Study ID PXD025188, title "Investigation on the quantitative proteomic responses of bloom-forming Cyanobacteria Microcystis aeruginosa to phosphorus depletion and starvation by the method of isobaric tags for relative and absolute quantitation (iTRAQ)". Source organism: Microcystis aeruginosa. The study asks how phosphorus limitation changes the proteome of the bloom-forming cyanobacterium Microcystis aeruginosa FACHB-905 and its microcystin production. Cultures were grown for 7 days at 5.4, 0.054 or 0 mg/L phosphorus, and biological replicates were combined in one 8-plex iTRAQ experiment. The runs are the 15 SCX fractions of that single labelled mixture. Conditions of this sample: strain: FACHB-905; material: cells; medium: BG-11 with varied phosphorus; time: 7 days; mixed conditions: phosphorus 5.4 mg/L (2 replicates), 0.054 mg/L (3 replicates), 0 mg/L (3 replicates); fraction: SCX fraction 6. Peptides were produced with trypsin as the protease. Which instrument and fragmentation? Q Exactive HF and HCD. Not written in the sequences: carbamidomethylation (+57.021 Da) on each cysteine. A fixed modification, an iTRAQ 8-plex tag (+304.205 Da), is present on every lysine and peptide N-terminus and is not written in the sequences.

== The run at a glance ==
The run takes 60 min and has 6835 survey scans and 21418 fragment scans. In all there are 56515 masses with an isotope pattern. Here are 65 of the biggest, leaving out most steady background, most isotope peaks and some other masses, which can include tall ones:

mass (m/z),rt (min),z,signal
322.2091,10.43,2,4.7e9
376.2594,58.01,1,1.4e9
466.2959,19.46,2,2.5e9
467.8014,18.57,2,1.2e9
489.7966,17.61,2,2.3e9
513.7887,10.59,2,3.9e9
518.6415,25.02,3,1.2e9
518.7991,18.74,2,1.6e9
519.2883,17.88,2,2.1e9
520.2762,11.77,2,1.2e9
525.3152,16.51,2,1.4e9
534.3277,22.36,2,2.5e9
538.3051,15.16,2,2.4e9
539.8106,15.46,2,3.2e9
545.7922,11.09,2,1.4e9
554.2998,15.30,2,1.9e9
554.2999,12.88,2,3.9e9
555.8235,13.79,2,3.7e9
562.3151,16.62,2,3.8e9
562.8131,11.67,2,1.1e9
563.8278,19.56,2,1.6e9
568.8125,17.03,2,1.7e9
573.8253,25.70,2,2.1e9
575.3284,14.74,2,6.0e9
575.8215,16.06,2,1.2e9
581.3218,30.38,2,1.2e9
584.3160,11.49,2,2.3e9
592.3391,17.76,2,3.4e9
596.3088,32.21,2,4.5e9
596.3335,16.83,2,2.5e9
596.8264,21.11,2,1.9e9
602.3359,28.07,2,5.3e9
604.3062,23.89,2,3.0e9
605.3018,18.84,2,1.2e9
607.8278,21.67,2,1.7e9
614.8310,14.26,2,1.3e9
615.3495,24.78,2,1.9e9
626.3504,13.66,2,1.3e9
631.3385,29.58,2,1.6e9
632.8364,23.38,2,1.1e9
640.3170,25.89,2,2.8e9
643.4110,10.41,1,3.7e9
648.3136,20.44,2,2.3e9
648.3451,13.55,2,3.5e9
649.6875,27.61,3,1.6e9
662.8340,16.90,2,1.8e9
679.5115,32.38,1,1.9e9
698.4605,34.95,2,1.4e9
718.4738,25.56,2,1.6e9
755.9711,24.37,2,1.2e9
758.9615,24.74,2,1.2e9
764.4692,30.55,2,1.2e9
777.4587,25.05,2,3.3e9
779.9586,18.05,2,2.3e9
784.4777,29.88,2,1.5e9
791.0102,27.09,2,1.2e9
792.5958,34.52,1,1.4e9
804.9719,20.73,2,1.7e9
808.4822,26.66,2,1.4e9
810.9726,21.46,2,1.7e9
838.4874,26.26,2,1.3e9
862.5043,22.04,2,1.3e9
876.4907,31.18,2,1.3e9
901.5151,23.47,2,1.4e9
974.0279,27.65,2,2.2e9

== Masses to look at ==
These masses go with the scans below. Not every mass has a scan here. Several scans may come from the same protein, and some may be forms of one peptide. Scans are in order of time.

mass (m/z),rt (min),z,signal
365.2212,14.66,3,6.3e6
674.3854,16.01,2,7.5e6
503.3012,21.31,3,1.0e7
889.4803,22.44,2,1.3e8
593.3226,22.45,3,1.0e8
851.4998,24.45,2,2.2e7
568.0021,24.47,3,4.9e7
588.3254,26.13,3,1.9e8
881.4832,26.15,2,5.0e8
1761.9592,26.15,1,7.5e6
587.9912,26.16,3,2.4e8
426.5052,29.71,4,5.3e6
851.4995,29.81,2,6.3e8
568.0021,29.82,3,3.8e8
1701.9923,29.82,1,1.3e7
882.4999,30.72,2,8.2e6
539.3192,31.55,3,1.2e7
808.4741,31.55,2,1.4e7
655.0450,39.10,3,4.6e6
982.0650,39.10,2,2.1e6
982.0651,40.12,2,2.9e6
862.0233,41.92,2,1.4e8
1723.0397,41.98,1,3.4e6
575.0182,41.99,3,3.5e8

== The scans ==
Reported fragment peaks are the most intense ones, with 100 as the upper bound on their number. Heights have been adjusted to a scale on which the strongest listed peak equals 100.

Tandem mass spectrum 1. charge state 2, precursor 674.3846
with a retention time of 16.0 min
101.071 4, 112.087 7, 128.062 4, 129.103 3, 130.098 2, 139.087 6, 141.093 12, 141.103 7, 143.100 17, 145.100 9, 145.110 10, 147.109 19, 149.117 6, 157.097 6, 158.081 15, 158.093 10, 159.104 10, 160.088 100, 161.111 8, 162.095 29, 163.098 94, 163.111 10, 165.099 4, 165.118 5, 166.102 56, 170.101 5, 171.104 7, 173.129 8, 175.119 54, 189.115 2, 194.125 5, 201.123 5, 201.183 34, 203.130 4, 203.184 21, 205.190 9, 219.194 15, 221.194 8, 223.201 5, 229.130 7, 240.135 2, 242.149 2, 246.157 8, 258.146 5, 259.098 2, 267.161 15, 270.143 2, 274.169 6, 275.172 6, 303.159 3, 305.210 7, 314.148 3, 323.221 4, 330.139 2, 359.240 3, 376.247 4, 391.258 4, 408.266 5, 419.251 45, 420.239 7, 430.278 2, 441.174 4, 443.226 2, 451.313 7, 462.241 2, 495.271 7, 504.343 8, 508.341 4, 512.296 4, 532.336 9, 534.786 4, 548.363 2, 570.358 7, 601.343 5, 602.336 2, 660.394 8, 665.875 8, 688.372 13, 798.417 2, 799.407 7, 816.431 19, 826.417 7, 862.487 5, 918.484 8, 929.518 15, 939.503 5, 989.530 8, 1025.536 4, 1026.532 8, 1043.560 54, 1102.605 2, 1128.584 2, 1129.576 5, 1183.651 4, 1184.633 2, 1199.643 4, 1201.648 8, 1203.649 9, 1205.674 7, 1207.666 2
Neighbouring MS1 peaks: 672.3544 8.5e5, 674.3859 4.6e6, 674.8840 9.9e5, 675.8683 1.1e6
Peak identities: y1 +R at 175.119; y2 +A at 246.157; y3 +I at 359.240; y4 +A at 430.278; y6 +GN at 601.343; y7 +S at 688.372; y8 +Q at 816.431; y9 +I at 929.518; b1 +N at 419.251; b2 +I at 532.336; b3 +Q at 660.394; b6 +SGN at 918.484; b7 +A at 989.530; b8 +I at 1102.605; y1-NH3 at 158.093; y2-NH3 at 229.130; y8-H2O at 798.417; y8-NH3 at 799.407; a1 at 391.258; a2 at 504.343; precursor-NH3++ at 665.875; internal SGNA at 330.139; Imm-Q at 101.071; Imm-R-NH3 at 112.087; cleaved tag at 305.210
Sequence: NIQSGNAIAR, 99%

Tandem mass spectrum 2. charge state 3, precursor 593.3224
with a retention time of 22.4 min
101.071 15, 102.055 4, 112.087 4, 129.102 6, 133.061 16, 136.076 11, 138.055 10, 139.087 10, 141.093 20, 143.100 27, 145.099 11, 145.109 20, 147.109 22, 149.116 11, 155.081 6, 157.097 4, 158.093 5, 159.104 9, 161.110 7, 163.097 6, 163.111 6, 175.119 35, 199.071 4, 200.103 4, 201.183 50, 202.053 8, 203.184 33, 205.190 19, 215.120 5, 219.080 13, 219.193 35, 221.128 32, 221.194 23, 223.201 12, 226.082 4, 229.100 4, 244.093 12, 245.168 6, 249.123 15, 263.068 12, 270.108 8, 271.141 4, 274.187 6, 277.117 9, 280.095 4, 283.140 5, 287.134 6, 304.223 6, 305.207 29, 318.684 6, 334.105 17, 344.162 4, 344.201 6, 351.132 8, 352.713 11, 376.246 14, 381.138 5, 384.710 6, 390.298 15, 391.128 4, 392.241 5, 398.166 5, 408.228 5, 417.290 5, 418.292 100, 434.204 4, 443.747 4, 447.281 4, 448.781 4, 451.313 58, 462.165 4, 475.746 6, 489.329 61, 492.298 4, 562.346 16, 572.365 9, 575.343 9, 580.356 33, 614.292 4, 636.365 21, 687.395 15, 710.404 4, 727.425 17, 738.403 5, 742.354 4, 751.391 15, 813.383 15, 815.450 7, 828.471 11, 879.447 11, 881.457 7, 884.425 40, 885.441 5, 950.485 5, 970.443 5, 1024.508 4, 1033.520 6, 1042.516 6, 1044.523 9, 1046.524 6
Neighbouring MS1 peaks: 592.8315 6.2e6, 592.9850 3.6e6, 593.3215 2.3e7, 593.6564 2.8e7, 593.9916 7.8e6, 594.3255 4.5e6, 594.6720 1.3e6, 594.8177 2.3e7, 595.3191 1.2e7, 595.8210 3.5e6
Peak identities: y1 +K at 451.313; y2 +E at 580.356; y3 +F at 727.425; y4 +T at 828.471; b1 +I at 418.292; b2 +A at 489.329; b3 +M[+15.9949] at 636.365; b4 +D at 751.391; b5 +Q at 879.447; b6 +A at 950.485; y2-H2O at 562.346; y3-NH3 at 710.404; b3-CH4SO at 572.365; b4-CH4SO at 687.395; b5-CH4SO at 815.450; b7-H2O at 1033.520; a1 at 390.298; internal AM[+15.9949]D at 334.105; internal M[+15.9949]DQ at 391.128; internal AM[+15.9949]DQ at 462.165; Imm-Q at 101.071; Imm-E at 102.055; cleaved tag at 305.207
Sequence: IAM[+15.9949]DQATFEK, 99%

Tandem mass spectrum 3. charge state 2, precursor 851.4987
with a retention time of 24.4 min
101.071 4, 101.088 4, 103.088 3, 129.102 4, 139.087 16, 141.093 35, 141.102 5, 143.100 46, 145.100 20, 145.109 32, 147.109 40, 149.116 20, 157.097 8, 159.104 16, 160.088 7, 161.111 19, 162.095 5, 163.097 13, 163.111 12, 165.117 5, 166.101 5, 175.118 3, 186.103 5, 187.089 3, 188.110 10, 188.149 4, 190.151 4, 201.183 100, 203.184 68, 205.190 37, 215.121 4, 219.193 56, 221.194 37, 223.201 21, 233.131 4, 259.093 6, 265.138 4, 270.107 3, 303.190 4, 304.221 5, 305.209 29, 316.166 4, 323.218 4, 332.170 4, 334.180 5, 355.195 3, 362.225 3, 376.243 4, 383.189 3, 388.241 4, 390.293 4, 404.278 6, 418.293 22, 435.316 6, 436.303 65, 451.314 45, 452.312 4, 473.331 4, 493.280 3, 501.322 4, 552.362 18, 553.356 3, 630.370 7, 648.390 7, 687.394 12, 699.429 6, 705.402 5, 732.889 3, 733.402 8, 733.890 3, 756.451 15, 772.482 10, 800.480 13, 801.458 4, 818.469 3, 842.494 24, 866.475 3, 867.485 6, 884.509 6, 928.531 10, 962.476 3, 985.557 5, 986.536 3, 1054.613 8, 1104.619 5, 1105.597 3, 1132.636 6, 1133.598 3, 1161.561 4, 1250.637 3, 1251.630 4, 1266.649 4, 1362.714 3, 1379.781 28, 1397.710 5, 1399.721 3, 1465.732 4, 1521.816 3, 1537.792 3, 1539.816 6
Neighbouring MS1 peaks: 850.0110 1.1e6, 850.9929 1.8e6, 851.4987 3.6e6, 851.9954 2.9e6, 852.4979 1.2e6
Peak identities: y1 +K at 451.314; y2 +T at 552.362; y3 +F at 699.429; y4 +G at 756.451; y5 +Q at 884.509; y7 +GI at 1054.613; b1 +L at 418.293; b4 +TEG at 705.402; y5-NH3 at 867.485; b3-H2O at 630.370; b4-H2O at 687.394; b5-H2O at 800.480; b6-H2O at 928.531; b7-H2O at 985.557; b7-NH3 at 986.536; b8-NH3 at 1133.598; precursor-H2O++ at 842.494; Imm-Q at 101.071; cleaved tag at 305.209
Sequence: LTEGIQGFTK, 99%

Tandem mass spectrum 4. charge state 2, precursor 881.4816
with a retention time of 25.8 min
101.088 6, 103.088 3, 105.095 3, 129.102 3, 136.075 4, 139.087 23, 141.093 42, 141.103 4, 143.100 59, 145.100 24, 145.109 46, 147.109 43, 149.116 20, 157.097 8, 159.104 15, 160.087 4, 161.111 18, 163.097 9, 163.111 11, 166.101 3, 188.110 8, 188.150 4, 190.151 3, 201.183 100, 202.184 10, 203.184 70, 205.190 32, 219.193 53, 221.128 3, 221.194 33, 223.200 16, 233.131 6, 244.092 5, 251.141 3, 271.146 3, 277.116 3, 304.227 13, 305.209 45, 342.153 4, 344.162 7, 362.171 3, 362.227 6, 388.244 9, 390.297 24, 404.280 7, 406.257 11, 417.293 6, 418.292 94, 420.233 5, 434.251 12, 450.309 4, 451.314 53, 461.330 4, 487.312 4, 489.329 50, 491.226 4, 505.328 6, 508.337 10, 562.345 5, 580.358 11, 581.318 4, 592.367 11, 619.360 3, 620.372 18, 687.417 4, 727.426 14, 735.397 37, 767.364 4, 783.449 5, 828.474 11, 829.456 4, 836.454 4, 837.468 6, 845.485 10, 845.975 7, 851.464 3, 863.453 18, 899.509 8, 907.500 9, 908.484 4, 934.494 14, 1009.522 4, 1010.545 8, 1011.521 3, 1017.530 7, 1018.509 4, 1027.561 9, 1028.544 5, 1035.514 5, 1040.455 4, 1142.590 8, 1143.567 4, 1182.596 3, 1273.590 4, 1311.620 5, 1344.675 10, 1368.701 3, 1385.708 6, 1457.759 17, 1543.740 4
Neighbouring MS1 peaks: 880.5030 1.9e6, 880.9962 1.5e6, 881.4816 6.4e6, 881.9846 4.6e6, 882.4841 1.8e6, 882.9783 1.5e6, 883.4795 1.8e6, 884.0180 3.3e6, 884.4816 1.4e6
Compared with scan 2, the neutral mass is about 16.00 Da lighter. Shared peaks include that scan's b1, b2, y1, y2, y3 and y4. Shifted by that mass: scan 2's b3 to 620.372, b4 to 735.397, b5 to 863.453, b6 to 934.494.
Peak identities: y1 +K at 451.314; y2 +E at 580.358; y3 +F at 727.426; y4 +T at 828.474; y5 +A at 899.509; y6 +Q at 1027.561; y7 +D at 1142.590; y9 +AM at 1344.675; b1 +I at 418.292; b2 +A at 489.329; b3 +M at 620.372; b4 +D at 735.397; b5 +Q at 863.453; b6 +A at 934.494; b8 +TF at 1182.596; y2-H2O at 562.345; y6-NH3 at 1010.545; b7-H2O at 1017.530; b7-NH3 at 1018.509; a1 at 390.297; a2 at 461.330; a3 at 592.367; cleaved tag at 305.209
Sequence: IAMDQATFEK, 99%

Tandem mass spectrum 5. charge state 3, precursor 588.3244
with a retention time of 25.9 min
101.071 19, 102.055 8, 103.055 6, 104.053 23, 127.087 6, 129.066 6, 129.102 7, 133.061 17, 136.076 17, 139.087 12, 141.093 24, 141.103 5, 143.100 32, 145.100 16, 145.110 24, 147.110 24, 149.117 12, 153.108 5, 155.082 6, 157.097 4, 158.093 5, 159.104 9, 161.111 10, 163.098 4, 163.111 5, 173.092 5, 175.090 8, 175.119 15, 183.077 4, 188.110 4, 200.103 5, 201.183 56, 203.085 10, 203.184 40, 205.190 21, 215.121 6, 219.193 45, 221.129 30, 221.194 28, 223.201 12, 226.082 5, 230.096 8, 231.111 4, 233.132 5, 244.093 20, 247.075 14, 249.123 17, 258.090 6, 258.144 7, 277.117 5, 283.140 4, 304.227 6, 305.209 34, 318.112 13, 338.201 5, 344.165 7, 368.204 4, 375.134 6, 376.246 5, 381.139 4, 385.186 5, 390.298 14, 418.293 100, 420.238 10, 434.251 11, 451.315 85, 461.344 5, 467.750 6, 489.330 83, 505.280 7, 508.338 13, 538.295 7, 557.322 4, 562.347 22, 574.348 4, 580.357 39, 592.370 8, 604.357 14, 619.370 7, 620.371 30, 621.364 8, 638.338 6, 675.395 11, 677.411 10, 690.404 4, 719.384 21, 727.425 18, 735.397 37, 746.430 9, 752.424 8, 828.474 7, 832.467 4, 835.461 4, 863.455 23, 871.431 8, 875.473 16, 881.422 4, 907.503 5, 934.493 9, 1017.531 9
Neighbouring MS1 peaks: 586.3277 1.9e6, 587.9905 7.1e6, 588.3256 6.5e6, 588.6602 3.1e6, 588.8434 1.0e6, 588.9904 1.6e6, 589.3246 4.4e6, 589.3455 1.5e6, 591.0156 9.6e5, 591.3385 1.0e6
Peak identities: y1 +K at 451.315; y2 +E at 580.357; y3 +F at 727.425; y4 +T at 828.474; b1 +I at 418.293; b2 +A at 489.330; b3 +M at 620.371; b4 +D at 735.397; b5 +Q at 863.455; b6 +A at 934.493; y2-H2O at 562.347; y6-H2O++ at 505.280; b7-H2O at 1017.531; a1 at 390.298; a3 at 592.370; a5 at 835.461; internal AMD at 318.112; internal MDQ at 375.134; Imm-Q at 101.071; Imm-E at 102.055; Imm-M at 104.053; cleaved tag at 305.209
Sequence: IAMDQATFEK as its M+1 isotope, 99%

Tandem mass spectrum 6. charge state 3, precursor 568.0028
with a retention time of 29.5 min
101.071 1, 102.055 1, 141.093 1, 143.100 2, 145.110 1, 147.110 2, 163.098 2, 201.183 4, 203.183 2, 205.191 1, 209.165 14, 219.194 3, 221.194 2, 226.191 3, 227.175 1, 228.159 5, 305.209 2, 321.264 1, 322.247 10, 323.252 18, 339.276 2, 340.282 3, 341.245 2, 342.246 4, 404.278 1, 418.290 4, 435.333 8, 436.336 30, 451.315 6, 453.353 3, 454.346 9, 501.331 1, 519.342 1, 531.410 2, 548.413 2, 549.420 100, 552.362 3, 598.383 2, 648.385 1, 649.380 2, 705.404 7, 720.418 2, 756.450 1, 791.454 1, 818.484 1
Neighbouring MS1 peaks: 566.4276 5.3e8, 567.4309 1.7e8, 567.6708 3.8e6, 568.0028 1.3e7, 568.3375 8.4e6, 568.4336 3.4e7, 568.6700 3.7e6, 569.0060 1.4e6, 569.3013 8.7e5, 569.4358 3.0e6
Same neutral mass as scan 3, in a different charge state, but 5 min later. Recurring here: that scan's b1, b4, y1, y2 and y4.
Peak identities: y1 +K at 451.315; y2 +T at 552.362; y4 +GF at 756.450; b1 +L at 418.290; b2 +T at 519.342; b3 +E at 648.385; b4 +G at 705.404; b5 +I at 818.484; b2-H2O at 501.331; Imm-Q at 101.071; Imm-E at 102.055; cleaved tag at 305.209
Sequence: LTEGIQGFTK, 90%

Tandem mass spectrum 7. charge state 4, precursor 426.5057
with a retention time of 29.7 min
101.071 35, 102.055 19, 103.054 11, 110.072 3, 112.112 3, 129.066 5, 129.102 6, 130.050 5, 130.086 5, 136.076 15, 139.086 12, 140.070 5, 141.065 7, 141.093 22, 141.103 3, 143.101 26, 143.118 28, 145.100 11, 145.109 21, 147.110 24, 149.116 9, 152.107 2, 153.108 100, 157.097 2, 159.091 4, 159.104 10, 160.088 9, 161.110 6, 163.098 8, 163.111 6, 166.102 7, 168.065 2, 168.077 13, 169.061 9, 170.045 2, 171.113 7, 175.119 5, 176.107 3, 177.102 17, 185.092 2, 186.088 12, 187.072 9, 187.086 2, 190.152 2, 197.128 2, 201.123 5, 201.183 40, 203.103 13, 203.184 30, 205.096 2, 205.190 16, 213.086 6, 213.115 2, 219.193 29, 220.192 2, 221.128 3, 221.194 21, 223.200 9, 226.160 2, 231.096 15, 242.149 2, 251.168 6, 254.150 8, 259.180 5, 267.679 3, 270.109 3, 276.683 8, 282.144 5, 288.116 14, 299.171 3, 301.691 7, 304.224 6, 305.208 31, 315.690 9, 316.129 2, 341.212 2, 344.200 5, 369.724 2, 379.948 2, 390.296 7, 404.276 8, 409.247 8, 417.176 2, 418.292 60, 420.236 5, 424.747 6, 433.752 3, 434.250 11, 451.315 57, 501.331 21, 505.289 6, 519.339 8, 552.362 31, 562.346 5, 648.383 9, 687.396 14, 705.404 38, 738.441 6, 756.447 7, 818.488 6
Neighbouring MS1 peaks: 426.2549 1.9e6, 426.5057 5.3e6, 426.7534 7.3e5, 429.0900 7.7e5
Peak identities: y1 +K at 451.315; y1++ at 226.160; y2 +T at 552.362; y2++ at 276.683; y4 +GF at 756.447; b1 +L at 418.292; b2 +T at 519.339; b3 +E at 648.383; b4 +G at 705.404; b5 +I at 818.488; y2-H2O++ at 267.679; y3-H2O++ at 341.212; y4-H2O at 738.441; y4-H2O++ at 369.724; y5-H2O++ at 433.752; y5-NH3++ at 434.250; b2-H2O at 501.331; b4-H2O at 687.396; a1 at 390.296; internal TEG-H2O at 270.109; internal TEG at 288.116; internal GIQ at 299.171; Imm-Q at 101.071; Imm-E at 102.055; cleaved tag at 305.208
Sequence: LTEGIQGFTK as its M+1 isotope, 99%

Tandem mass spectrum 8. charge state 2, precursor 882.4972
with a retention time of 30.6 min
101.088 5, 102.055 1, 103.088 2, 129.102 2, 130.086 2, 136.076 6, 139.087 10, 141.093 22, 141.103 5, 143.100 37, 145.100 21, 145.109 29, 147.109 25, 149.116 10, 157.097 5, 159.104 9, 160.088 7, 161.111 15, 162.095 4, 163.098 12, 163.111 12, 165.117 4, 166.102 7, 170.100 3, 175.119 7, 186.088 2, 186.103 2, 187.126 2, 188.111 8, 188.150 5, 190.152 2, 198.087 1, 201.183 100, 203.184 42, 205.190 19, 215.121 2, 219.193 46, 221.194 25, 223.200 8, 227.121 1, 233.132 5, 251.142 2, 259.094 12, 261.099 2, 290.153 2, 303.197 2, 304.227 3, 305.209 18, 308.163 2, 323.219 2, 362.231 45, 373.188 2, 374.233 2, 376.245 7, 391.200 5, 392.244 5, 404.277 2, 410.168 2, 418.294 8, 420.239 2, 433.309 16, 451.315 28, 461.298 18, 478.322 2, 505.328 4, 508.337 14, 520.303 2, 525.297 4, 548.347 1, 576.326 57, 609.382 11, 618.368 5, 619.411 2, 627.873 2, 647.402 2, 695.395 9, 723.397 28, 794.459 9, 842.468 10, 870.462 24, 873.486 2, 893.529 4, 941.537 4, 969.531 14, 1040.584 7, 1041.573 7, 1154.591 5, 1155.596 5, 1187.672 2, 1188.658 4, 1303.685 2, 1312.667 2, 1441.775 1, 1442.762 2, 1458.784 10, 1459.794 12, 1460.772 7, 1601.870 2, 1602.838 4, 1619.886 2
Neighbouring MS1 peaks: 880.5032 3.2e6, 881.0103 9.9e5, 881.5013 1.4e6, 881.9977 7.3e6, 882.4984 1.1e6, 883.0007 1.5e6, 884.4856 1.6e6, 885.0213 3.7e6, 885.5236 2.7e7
Peak identities: y1 +K at 451.315; y2 +G at 508.337; y3 +T at 609.382; y5 +AN at 794.459; y6 +V at 893.529; y8 +FF at 1187.672; b1 +G at 362.231; b2 +V at 461.298; b3 +D at 576.326; b4 +F at 723.397; b5 +F at 870.462; b6 +V at 969.531; b8 +AN at 1154.591; b10 +TG at 1312.667; a2 at 433.309; a4 at 695.395; a5 at 842.468; a6 at 941.537; precursor-NH3++ at 873.486; internal DFF at 410.168; cleaved tag at 305.209; b8 isotope at 1155.596
Sequence: GVDFFVANTGK as its M+1 isotope, 99%

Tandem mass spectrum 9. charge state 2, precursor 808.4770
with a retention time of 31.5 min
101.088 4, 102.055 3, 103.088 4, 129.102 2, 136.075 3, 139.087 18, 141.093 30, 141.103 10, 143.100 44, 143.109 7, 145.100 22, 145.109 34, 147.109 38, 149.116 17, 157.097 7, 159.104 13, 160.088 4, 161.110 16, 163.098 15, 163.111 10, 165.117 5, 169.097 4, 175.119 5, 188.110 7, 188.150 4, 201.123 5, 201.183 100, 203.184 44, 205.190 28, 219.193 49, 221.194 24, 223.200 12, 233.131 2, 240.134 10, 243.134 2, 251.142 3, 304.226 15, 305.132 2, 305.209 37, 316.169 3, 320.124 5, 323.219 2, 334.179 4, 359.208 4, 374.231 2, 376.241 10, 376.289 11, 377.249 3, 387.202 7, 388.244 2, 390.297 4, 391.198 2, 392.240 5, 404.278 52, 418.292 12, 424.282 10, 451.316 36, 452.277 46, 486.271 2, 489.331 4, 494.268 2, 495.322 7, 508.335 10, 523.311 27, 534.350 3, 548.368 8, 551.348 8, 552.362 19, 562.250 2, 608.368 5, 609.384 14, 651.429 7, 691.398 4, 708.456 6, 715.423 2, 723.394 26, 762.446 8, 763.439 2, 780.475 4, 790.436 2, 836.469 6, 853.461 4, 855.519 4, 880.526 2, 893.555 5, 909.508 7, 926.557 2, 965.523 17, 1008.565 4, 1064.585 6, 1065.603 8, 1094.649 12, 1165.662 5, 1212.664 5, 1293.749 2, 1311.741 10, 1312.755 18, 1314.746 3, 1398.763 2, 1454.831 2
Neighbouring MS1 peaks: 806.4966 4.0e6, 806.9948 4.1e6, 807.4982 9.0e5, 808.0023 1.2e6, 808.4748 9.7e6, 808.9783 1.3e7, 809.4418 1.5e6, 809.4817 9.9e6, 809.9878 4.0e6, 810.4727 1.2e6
Peak identities: y1 +K at 451.316; y2 +T at 552.362; y3 +V at 651.429; y4 +E at 780.475; y5 +I at 893.555; y7 +GD at 1065.603; y8 +F at 1212.664; b1 +V at 404.278; b2 +F at 551.348; b3 +G at 608.368; b4 +D at 723.394; b5 +I at 836.469; b6 +E at 965.523; b7 +V at 1064.585; y2-H2O at 534.350; y4-NH3 at 763.439; a1 at 376.289; Imm-E at 102.055; cleaved tag at 305.209
Sequence: VFGDIEVTK, 99%

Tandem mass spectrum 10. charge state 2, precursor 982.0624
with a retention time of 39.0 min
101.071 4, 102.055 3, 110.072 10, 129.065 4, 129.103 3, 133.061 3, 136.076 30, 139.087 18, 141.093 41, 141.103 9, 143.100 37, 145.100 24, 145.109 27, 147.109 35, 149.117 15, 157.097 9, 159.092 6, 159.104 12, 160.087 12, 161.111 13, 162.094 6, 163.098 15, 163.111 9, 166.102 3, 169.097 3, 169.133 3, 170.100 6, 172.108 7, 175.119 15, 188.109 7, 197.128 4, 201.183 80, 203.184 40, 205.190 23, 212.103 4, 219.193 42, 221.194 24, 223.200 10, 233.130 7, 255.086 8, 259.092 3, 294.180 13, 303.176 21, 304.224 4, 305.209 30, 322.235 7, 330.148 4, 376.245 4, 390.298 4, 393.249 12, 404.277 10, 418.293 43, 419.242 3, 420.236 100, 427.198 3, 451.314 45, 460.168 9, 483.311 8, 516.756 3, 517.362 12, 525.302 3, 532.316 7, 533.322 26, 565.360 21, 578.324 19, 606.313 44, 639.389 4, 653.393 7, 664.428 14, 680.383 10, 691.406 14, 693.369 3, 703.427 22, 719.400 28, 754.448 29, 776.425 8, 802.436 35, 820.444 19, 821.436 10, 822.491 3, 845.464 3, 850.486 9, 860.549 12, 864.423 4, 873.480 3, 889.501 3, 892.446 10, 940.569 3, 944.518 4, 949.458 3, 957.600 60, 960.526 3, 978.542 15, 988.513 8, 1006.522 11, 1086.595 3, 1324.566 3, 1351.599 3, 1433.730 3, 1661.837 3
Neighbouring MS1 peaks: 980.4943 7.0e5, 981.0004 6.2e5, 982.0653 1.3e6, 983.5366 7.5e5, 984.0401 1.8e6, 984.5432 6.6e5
Peak identities: y1 +K at 451.314; y2 +N at 565.360; y3 +V at 664.428; y5 +PV at 860.549; y6 +P at 957.600; b1 +D at 420.236; b2 +W at 606.313; b3 +I at 719.400; b4 +T at 820.444; b5 +W at 1006.522; y6-NH3 at 940.569; b4-H2O at 802.436; b5-H2O at 988.513; a2 at 578.324; a3 at 691.406; internal PPV at 294.180; internal PPVV at 393.249; Imm-W at 159.092; cleaved tag at 305.209
Sequence: DWITWPPVVNK, 99%

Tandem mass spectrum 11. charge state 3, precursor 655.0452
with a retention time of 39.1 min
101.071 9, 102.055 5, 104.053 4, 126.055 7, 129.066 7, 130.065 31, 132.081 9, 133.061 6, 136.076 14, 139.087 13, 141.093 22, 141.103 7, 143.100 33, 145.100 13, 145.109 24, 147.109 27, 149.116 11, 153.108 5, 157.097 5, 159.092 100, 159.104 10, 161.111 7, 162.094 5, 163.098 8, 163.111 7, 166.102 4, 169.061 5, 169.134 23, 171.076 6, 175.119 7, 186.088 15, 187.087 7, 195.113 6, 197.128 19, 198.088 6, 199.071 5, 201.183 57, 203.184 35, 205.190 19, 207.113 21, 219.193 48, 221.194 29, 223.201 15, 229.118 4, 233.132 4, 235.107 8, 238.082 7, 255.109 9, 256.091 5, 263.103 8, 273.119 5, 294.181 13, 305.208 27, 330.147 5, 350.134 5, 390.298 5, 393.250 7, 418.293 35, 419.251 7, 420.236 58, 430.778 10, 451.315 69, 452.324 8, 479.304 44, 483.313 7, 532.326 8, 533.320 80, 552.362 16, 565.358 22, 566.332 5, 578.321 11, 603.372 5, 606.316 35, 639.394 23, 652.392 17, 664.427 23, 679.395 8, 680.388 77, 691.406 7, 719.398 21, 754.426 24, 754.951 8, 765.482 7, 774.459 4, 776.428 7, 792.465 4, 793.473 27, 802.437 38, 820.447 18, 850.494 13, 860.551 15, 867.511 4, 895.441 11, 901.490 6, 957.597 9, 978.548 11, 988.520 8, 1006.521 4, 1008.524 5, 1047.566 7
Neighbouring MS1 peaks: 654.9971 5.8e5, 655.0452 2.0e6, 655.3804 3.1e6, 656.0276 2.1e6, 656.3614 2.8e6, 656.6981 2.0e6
The same neutral mass as scan 10, at another charge and at about the same time. Shared peaks include that scan's b3, b4, b5, y1, y2, y3, y5 and y6.
Peak identities: y1 +K at 451.315; y2 +N at 565.358; y3 +V at 664.427; y5 +PV at 860.551; y5++ at 430.778; y6 +P at 957.597; y6++ at 479.304; b1 +D at 420.236; b2 +W at 606.316; b3 +I at 719.398; b4 +T at 820.447; b5 +W at 1006.521; b4-H2O at 802.437; b5-H2O at 988.520; a2 at 578.321; a3 at 691.406; internal PPV at 294.181; internal PPVV at 393.250; Imm-W at 159.092; cleaved tag at 305.208
Sequence: DWITWPPVVNK, 99%

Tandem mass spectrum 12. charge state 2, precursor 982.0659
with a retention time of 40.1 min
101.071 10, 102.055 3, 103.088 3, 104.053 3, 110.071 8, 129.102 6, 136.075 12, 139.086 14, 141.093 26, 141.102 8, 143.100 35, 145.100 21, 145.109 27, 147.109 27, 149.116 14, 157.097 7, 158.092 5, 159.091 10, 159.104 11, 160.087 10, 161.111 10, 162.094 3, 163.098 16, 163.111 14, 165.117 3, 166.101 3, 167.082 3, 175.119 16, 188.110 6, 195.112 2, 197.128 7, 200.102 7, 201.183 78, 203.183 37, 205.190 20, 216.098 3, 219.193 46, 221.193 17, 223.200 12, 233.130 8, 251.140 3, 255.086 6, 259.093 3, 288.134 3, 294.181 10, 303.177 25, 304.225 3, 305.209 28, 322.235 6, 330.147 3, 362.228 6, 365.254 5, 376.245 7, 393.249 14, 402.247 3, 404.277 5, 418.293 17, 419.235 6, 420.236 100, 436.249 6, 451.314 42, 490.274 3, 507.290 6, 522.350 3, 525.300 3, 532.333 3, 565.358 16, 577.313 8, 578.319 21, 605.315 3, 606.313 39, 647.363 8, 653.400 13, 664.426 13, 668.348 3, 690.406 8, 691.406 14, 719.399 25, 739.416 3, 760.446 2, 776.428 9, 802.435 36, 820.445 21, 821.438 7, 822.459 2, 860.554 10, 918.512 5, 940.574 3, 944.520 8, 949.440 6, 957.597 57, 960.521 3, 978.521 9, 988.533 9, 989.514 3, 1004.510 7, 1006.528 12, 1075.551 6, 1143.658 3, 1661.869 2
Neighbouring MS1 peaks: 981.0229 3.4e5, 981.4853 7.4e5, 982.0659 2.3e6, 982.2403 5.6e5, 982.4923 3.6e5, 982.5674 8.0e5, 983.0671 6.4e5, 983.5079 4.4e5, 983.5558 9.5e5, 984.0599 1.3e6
Same neutral mass as scan 11, in a different charge state. The peaks in common include that scan's b3, b4, b5, y1, y2, y3, y5 and y6.
Peak identities: y1 +K at 451.314; y2 +N at 565.358; y3 +V at 664.426; y5 +PV at 860.554; y6 +P at 957.597; b1 +D at 420.236; b2 +W at 606.313; b3 +I at 719.399; b4 +T at 820.445; b5 +W at 1006.528; y6-NH3 at 940.574; b4-H2O at 802.435; a2 at 578.319; a3 at 691.406; internal PPV at 294.181; internal PPVV at 393.249; internal PPVVN at 507.290; Imm-W at 159.091; cleaved tag at 305.209
Sequence: DWITWPPVVNK, 99%

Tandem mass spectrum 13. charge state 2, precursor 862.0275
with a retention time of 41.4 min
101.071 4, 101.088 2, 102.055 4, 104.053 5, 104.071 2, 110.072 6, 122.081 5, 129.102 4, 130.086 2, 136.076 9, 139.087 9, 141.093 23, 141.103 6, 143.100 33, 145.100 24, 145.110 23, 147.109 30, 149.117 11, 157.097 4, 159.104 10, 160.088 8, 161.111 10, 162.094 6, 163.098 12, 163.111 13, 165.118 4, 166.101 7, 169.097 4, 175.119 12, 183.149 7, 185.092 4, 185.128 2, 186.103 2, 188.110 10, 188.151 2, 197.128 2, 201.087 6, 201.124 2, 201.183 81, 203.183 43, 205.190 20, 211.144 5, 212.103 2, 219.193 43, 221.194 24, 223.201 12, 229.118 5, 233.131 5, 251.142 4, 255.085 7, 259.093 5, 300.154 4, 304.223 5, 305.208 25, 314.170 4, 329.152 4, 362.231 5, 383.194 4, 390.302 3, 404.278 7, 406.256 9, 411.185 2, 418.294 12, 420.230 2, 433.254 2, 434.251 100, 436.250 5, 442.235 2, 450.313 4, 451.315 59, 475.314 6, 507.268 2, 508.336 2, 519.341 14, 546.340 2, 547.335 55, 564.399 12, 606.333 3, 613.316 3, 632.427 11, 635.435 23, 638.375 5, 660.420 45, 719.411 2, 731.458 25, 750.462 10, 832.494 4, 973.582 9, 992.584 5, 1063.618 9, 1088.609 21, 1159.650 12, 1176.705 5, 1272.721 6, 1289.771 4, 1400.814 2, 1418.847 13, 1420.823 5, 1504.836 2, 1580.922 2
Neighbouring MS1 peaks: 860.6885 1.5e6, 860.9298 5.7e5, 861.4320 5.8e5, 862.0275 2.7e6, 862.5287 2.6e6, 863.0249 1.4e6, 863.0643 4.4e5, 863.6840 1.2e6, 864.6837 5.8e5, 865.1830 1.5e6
Peak identities: y1 +K at 451.315; y2 +L at 564.399; y3 +A at 635.435; y4 +D at 750.462; y6 +EI at 992.584; y7 +A at 1063.618; y8 +L at 1176.705; b1 +E at 434.251; b2 +L at 547.335; b3 +L at 660.420; b4 +A at 731.458; b6 +EI at 973.582; b7 +D at 1088.609; b8 +A at 1159.650; b9 +L at 1272.721; a1 at 406.256; a2 at 519.341; a3 at 632.427; internal IDA at 300.154; internal LAE at 314.170; Imm-E at 102.055; cleaved tag at 305.208
Sequence: ELLAEIDALK, 99%

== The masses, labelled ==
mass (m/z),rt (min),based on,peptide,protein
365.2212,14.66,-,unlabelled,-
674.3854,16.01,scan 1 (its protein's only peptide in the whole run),NIQSGNAIAR,recF (rests on one peptide)
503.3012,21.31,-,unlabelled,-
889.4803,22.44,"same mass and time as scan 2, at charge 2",IAM[+15.9949]DQATFEK,tal
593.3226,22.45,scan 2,IAM[+15.9949]DQATFEK,tal
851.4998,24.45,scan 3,LTEGIQGFTK,tal
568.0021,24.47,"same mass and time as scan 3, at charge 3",LTEGIQGFTK,tal
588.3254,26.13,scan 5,IAMDQATFEK as its M+1 isotope,tal
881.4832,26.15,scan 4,IAMDQATFEK,tal
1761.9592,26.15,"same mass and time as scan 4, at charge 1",IAMDQATFEK,tal
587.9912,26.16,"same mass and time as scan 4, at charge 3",IAMDQATFEK,tal
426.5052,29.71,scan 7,LTEGIQGFTK as its M+1 isotope,tal
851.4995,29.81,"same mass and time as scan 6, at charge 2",LTEGIQGFTK,tal
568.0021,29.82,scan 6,LTEGIQGFTK,tal
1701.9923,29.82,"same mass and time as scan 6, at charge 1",LTEGIQGFTK,tal
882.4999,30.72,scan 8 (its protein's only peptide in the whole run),GVDFFVANTGK as its M+1 isotope,Uncharacterized protein (B0JLZ7) (rests on one peptide)
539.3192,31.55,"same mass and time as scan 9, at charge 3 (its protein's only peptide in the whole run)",VFGDIEVTK,Ferredoxin (B0JFN1) (rests on one peptide)
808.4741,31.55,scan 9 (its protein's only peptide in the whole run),VFGDIEVTK,Ferredoxin (B0JFN1) (rests on one peptide)
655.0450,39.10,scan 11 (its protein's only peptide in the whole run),DWITWPPVVNK,Rieske domain-containing protein (B0JJI9) (rests on one peptide)
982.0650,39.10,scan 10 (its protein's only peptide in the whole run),DWITWPPVVNK,Rieske domain-containing protein (B0JJI9) (rests on one peptide)
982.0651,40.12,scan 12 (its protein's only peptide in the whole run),DWITWPPVVNK,Rieske domain-containing protein (B0JJI9) (rests on one peptide)
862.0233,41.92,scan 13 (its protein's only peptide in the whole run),ELLAEIDALK,Cyanobacterial aminoacyl-tRNA synthetase CAAD domain-containing protein (B0JUH3) (rests on one peptide)
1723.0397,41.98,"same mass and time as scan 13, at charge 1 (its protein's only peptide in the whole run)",ELLAEIDALK,Cyanobacterial aminoacyl-tRNA synthetase CAAD domain-containing protein (B0JUH3) (rests on one peptide)
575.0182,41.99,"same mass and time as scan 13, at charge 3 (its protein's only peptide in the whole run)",ELLAEIDALK,Cyanobacterial aminoacyl-tRNA synthetase CAAD domain-containing protein (B0JUH3) (rests on one peptide)

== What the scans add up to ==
- Scans 2, 3, 4, 5, 6 and 7: 2 peptides of Transaldolase (tal, B0JSK1). These scans cover residues 279-288 and 300-309 of its 391 residues.